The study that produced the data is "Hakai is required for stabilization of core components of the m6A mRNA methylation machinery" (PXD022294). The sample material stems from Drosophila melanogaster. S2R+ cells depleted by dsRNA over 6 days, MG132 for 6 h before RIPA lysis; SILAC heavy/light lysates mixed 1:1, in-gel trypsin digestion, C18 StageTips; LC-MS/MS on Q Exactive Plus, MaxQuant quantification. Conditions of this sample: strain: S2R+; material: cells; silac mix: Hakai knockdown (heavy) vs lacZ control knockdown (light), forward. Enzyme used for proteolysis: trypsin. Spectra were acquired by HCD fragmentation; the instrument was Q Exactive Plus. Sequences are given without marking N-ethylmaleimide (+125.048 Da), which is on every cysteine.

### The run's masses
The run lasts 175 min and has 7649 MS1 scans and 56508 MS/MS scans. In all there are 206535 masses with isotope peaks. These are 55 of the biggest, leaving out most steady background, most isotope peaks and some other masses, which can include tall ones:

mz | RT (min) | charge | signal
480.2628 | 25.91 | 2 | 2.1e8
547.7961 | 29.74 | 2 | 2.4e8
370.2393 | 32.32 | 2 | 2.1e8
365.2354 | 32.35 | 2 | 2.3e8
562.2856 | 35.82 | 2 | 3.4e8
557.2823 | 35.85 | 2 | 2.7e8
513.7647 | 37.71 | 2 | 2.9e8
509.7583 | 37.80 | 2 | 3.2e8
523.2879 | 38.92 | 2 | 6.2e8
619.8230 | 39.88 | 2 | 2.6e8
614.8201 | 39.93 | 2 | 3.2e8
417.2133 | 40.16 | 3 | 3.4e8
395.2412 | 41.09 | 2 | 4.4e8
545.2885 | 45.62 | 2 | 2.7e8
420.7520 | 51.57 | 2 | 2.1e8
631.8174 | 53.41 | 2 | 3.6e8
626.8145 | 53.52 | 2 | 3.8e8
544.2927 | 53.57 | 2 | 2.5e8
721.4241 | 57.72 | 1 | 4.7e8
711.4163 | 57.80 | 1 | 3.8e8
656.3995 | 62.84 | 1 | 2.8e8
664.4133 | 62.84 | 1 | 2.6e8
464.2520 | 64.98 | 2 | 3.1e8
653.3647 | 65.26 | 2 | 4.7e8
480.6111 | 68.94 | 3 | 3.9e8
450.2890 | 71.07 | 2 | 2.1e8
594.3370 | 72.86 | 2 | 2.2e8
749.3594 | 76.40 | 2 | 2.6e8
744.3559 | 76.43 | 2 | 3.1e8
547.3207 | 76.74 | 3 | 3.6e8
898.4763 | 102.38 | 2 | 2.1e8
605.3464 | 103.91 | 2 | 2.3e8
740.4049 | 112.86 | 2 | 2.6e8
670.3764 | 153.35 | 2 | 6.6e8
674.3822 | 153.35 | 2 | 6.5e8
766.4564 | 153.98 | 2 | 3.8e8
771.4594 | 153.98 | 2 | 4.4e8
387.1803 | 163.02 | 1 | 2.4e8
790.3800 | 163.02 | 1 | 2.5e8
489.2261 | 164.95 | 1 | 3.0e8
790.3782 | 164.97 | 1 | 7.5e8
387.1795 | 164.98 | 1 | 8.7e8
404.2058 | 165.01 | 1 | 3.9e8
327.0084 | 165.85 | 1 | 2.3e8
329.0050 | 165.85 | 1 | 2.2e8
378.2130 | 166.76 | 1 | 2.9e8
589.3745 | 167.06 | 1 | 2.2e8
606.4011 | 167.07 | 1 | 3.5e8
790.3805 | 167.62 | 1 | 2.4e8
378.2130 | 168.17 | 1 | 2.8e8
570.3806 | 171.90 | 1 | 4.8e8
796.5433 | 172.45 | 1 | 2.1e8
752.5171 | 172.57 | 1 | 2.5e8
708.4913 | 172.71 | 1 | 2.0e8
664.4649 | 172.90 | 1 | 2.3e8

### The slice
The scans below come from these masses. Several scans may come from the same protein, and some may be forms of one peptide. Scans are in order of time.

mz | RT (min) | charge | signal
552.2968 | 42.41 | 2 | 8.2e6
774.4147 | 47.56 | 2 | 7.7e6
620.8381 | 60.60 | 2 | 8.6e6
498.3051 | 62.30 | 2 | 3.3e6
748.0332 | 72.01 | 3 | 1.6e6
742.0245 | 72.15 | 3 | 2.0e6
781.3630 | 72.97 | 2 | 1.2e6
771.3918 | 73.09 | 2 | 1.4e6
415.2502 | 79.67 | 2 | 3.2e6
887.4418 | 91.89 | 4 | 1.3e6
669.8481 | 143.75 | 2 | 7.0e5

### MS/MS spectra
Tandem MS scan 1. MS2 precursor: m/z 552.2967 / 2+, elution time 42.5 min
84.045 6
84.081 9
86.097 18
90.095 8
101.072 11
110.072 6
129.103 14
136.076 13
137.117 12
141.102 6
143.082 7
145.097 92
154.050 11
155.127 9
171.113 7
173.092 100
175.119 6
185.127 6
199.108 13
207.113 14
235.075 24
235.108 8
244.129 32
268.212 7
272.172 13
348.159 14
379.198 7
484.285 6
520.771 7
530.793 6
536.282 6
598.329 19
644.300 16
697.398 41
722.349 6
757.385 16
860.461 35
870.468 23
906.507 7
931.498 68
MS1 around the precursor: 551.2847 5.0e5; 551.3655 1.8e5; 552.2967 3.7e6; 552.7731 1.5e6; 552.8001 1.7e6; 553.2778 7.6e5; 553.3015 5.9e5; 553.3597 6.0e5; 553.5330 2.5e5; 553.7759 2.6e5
Proposed sequence: TAAYVNSIEK[Label:13C(6)15N(2)]
Reliability: firm, 98%
Other possibilities: none
Peaks accounted for: y1+ (155.127); y4+ (484.285); y5+ (598.329); y6+ (697.398); y7+ (860.461); y8+ (931.498); b2+ (173.092); b3+ (244.129); y1-H2O+ (137.117); a2+ (145.097); internal AA (143.082); internal AY-CO (207.113); internal AY (235.108); imm(E-H2O) (84.045); imm(L/I) (86.097); imm(Y) (136.076)

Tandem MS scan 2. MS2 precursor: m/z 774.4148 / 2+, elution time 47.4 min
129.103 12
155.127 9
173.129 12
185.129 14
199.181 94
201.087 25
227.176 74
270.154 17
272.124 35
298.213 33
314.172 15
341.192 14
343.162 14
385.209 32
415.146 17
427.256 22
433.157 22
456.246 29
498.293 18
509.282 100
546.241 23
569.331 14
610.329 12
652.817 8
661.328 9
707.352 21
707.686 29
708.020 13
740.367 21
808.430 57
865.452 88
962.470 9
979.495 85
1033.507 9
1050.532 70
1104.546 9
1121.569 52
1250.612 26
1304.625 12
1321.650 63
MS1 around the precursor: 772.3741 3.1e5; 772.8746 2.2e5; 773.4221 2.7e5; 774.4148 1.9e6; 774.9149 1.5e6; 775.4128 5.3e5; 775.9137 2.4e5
Proposed sequence: IIAEAANGPTTPAADK[Label:13C(6)15N(2)]
Reliability: firm, 99%
Other possibilities: none
Peaks accounted for: y1+ (155.127); y2+ (270.154); y3+ (341.192); y5+ (509.282); y6+ (610.329); y8+ (808.430); y9+ (865.452); y10+ (979.495); y11+ (1050.532); y12+ (1121.569); y13+ (1250.612); y14+ (1321.650); y14++ (661.328); b2+ (227.176); b3+ (298.213); b4+ (427.256); b5+ (498.293); b6+ (569.331); y10-NH3+ (962.470); y11-NH3+ (1033.507); y12-NH3+ (1104.546); y14-NH3+ (1304.625); y14-NH3++ (652.817); a2+ (199.181); internal IA (185.129); internal AE (201.087); internal AEA (272.124); internal IAE (314.172); internal AEAA (343.162); internal IAEA (385.209)

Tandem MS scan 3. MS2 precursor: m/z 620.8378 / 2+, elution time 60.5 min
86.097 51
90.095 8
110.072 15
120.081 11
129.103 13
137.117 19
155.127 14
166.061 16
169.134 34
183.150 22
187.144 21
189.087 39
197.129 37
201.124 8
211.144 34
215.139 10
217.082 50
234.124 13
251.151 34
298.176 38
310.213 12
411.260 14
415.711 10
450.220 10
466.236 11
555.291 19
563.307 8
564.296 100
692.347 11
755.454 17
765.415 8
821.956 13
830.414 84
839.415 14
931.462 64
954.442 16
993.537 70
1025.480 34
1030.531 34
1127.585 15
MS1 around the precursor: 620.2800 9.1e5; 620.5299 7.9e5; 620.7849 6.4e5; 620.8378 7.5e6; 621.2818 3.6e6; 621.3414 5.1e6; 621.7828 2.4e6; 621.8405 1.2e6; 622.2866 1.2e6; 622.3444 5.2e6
Proposed sequence: IPVTPSESFQK[Label:13C(6)15N(2)]
Reliability: firm, 99%
Other possibilities: none
Peaks accounted for: y1+ (155.127); y7+ (830.414); y7++ (415.711); y8+ (931.462); y8++ (466.236); y9+ (1030.531); y10+ (1127.585); y10++ (564.296); b2+ (211.144); b3+ (310.213); b4+ (411.260); y1-H2O+ (137.117); y10-H2O++ (555.291); a2+ (183.150); internal PV-CO (169.134); internal SE-CO (189.087); internal PV (197.129); internal VT (201.124); internal SE (217.082); internal PVT (298.176); imm(L/I) (86.097); imm(F) (120.081)

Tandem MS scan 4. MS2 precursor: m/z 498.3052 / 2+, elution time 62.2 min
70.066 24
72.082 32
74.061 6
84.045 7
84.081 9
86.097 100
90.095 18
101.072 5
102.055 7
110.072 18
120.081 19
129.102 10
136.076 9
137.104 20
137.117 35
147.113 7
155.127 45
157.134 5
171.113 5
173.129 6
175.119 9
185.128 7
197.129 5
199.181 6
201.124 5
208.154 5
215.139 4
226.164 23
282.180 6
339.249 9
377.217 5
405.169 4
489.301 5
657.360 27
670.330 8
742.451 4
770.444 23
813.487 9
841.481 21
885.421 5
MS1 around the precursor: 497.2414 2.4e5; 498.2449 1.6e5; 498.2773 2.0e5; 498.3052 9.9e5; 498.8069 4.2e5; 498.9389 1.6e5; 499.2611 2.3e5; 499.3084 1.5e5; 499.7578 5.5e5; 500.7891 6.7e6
Proposed sequence: R[Label:13C(6)15N(4)]FTLELAK[Label:13C(6)15N(2)]
Reliability: tentative, 50%
Other possibilities: another sequence or form, tentative, 50%
Peaks accounted for: y1+ (155.127); y2+ (226.164); y3+ (339.249); b5+ (657.360); b6+ (770.444); b7+ (841.481); y1-H2O+ (137.117); y2-H2O+ (208.154); b6-NH3++ (377.217); a6+ (742.451); a7+ (813.487); prec-H2O++ (489.301); internal LA-CO (157.134); internal LA (185.128); internal TL-H2O (197.129); internal TL (215.139); imm(T) (74.061); imm(E-H2O) (84.045); imm(L/I) (86.097); imm(E) (102.055); imm(F) (120.081)

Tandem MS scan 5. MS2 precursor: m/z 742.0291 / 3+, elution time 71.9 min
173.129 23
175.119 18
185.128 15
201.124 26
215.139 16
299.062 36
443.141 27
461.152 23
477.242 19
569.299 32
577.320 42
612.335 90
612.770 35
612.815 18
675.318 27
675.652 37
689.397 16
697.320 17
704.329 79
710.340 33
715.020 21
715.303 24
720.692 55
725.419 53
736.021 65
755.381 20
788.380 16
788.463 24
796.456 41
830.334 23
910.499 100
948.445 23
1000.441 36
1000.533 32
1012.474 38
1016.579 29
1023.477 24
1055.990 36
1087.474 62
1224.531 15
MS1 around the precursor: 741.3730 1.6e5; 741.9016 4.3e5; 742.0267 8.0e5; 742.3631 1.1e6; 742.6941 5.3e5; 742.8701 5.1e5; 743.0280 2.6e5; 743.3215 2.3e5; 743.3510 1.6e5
Proposed sequence: ISGASEKDIVHSGLDYTM[Oxidation]ER
Reliability: firm, 99%
Other possibilities: none
Peaks accounted for: y1+ (175.119); y5+ (715.303); y6+ (830.334); y8+ (1000.441); y9+ (1087.474); y10+ (1224.531); y10++ (612.770); y16++ (948.445); y18++ (1012.474); y18+++ (675.318); y19++ (1055.990); y19+++ (704.329); b2+ (201.124); b8+ (788.380); b10+ (1000.533); b11++ (569.299); b12++ (612.815); b15++ (755.381); y9-CH4SO+ (1023.477); a2+ (173.129); prec-CH4SO+++ (720.692); prec-H2O+++ (736.021); y18+++ isotope (675.652)

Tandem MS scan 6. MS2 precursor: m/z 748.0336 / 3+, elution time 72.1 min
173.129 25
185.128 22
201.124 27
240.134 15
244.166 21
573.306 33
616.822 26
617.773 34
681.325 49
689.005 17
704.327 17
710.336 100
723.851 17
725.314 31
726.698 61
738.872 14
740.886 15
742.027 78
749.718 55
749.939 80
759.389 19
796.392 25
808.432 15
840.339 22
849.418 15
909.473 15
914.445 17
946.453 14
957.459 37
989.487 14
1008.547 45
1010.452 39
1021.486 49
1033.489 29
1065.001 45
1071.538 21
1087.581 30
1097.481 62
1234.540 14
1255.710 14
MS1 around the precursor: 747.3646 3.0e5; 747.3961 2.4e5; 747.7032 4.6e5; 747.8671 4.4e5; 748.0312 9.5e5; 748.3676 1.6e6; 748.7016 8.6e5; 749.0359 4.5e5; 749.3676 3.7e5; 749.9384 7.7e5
Relative to scan 5, this peptide measures about 18.01 Da heavier. The peaks in common include that scan's b2+. Shifted by that mass, divided by the ion's charge: scan 5's y16++ to 957.459, y18++ to 1021.486, y18+++ to 681.325, y19++ to 1065.001, y19+++ to 710.336.
Proposed sequence: ISGASEK[Label:13C(6)15N(2)]DIVHSGLDYTM[Oxidation]ER[Label:13C(6)15N(4)]
Reliability: firm, 99%
Other possibilities: none
Peaks accounted for: y1+ (185.128); y5+ (725.314); y6+ (840.339); y8+ (1010.452); y9+ (1097.481); y10+ (1234.540); y10++ (617.773); y12++ (723.851); y14++ (849.418); y16++ (957.459); y18++ (1021.486); y18+++ (681.325); y19++ (1065.001); y19+++ (710.336); b2+ (201.124); b8+ (796.392); b9+ (909.473); b10+ (1008.547); b11++ (573.306); b12++ (616.822); b15++ (759.389); y8-CH4SO+ (946.453); y9-CH4SO+ (1033.489); y18-CH4SO++ (989.487); b3-H2O+ (240.134); a2+ (173.129); prec-CH4SO+++ (726.698); prec-H2O+++ (742.027)

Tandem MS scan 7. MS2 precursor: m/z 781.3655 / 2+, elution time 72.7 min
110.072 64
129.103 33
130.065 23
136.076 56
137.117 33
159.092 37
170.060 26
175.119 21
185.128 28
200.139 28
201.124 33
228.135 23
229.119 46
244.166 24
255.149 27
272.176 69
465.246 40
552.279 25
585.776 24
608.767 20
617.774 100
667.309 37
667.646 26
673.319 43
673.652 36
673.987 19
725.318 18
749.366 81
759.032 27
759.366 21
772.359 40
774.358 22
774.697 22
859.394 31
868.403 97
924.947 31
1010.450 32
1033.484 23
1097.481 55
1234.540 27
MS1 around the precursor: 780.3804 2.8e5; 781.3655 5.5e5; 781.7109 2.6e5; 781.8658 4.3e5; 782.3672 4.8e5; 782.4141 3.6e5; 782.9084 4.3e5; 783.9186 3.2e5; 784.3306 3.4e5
Compared with scan 6, this peptide measures about 680.36 Da lighter. The peaks in common include scan 6's y1+, y5+, y8+, y9+, y10+ and y10++.
Proposed sequence: DIVHSGLDYTM[Oxidation]ER[Label:13C(6)15N(4)]
Reliability: firm, 99%
Other possibilities: none
Peaks accounted for: y1+ (185.128); y5+ (725.318); y8+ (1010.450); y9+ (1097.481); y10+ (1234.540); y10++ (617.774); y11++ (667.309); b2+ (229.119); b4+ (465.246); b5+ (552.279); y9-CH4SO+ (1033.484); y10-CH4SO++ (585.776); y10-H2O++ (608.767); a2+ (201.124); prec-CH4SO++ (749.366); prec-H2O++ (772.359); imm(H) (110.072); imm(Y) (136.076)

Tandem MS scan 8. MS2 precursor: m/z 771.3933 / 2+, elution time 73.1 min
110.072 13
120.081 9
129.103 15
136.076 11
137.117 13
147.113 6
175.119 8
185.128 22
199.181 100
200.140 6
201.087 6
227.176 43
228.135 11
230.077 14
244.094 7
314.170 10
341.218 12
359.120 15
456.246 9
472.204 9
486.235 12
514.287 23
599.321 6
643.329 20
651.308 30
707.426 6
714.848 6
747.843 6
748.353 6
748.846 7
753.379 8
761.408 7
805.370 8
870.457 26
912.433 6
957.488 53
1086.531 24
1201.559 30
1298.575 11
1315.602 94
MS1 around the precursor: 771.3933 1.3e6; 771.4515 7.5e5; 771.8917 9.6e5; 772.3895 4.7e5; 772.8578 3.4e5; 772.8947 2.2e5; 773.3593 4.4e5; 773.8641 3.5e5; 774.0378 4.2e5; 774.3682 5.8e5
Proposed sequence: IINDESVQESLER[Label:13C(6)15N(4)]
Reliability: firm, 99%
Other possibilities: none
Peaks accounted for: y1+ (185.128); y2+ (314.170); y4+ (514.287); y5+ (643.329); y7+ (870.457); y8+ (957.488); y9+ (1086.531); y10+ (1201.559); y11+ (1315.602); y12++ (714.848); b2+ (227.176); b3+ (341.218); b4+ (456.246); y11-NH3+ (1298.575); b7-H2O+ (753.379); a2+ (199.181); internal IN-CO (200.140); internal IN (228.135); internal ND (230.077); internal NDE (359.120); internal INDE (472.204)

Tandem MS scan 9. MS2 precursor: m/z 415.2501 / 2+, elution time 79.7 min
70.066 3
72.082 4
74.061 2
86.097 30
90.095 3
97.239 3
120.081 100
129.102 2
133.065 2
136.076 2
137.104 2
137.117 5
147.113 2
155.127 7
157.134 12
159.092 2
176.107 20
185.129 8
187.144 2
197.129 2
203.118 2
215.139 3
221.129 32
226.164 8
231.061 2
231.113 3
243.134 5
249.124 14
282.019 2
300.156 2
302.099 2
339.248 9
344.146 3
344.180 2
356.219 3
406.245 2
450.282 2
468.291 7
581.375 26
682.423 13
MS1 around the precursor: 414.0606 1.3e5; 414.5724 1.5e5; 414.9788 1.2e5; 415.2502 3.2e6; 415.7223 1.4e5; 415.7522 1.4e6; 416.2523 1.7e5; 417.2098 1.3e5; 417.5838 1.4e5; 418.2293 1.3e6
Proposed sequence: FTLELAK[Label:13C(6)15N(2)]
Reliability: firm, 99%
Other possibilities: none
Peaks accounted for: y1+ (155.127); y2+ (226.164); y3+ (339.248); y4+ (468.291); y5+ (581.375); y6+ (682.423); b2+ (249.124); y1-H2O+ (137.117); y4-H2O+ (450.282); b2-H2O+ (231.113); a2+ (221.129); prec-H2O++ (406.245); internal LA-CO (157.134); internal LA (185.129); internal TL-CO (187.144); internal TL-H2O (197.129); internal TL (215.139); internal LE (243.134); internal TLE (344.180); internal LEL (356.219); imm(T) (74.061); imm(L/I) (86.097); imm(F) (120.081)

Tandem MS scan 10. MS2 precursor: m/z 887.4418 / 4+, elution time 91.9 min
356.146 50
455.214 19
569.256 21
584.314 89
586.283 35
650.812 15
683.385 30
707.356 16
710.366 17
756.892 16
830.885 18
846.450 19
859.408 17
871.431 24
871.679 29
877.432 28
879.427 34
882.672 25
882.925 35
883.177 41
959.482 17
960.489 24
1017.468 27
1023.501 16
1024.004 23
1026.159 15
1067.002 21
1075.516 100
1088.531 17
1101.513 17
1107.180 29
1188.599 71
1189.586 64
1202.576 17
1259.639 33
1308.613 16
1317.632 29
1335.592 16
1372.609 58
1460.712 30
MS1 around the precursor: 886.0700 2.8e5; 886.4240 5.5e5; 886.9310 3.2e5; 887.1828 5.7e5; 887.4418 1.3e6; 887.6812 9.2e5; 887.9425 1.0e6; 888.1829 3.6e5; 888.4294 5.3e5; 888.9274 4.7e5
Proposed sequence: LLEDYKNEHGTIVGYQNAKPYEGENLM[Oxidation]FEK selected as M+1
Reliability: tentative, 60%
Other possibilities: another sequence or form, tentative, 40%
Peaks accounted for: y11+ (1372.609); y17++ (1017.468); y18++ (1067.002); y21++ (1202.576); y28+++ (1107.180); b11++ (650.812); b12++ (707.356); b13++ (756.892); b18++ (1023.501); y11-CH4SO+ (1308.613); prec-H2O++++ (882.672); prec-NH3++++ (882.925); prec-NH3++++ isotope (883.177); b18++ isotope (1024.004)

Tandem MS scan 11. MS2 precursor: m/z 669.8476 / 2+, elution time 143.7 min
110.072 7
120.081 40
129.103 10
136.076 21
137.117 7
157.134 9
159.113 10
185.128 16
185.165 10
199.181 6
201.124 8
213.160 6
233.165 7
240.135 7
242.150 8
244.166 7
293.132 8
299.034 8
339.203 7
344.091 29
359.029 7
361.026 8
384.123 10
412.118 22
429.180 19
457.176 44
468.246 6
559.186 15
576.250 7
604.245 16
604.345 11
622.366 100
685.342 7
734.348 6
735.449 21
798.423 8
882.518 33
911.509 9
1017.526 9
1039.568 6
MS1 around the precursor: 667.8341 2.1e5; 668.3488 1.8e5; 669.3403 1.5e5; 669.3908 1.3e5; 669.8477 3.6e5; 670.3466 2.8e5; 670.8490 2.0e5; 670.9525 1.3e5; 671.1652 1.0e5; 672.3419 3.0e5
Proposed sequence: CDIFIPAAVEK[Label:13C(6)15N(2)]
Reliability: fair, 75%
Other possibilities: another sequence or form, speculative, 25%
Peaks accounted for: y6+ (622.366); y7+ (735.449); y8+ (882.518); b2+ (344.091); b3+ (457.176); b4+ (604.245); y1-H2O+ (137.117); a3+ (429.180); a4+ (576.250); internal PAA (240.135); internal AAV (242.150); internal PAAV (339.203); internal PAAVE (468.246); imm(F) (120.081)

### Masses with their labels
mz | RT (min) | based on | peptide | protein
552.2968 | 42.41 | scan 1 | TAAYVNSIEK[Label:13C(6)15N(2)] | Gdh
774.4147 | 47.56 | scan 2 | IIAEAANGPTTPAADK[Label:13C(6)15N(2)] | Gdh
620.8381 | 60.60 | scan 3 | IPVTPSESFQK[Label:13C(6)15N(2)] | Gdh
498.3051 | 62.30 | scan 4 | R[Label:13C(6)15N(4)]FTLELAK[Label:13C(6)15N(2)] (only a guess) | Gdh, if the peptide is right
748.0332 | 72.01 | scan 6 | ISGASEK[Label:13C(6)15N(2)]DIVHSGLDYTM[Oxidation]ER[Label:13C(6)15N(4)] | Gdh
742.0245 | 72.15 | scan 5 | ISGASEKDIVHSGLDYTM[Oxidation]ER | Gdh
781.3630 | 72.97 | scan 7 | DIVHSGLDYTM[Oxidation]ER[Label:13C(6)15N(4)] | Gdh
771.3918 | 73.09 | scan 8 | IINDESVQESLER[Label:13C(6)15N(4)] | Gdh
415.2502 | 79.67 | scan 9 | FTLELAK[Label:13C(6)15N(2)] | Gdh
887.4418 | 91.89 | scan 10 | LLEDYKNEHGTIVGYQNAKPYEGENLM[Oxidation]FEK selected as M+1 (uncertain) | Gdh, if the peptide is right
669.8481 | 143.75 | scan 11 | CDIFIPAAVEK[Label:13C(6)15N(2)] (uncertain) | Gdh, if the peptide is right

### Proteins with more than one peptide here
- Scans 1, 2, 3, 5, 6, 7, 8 and 9: 7 peptides of Glutamate dehydrogenase, mitochondrial (Gdh, P54385). These scans cover residues 196-202, 392-407, 469-481, 490-500, 502-521 and 541-550 of its 562 residues. Scans 4, 10 and 11 may belong here too.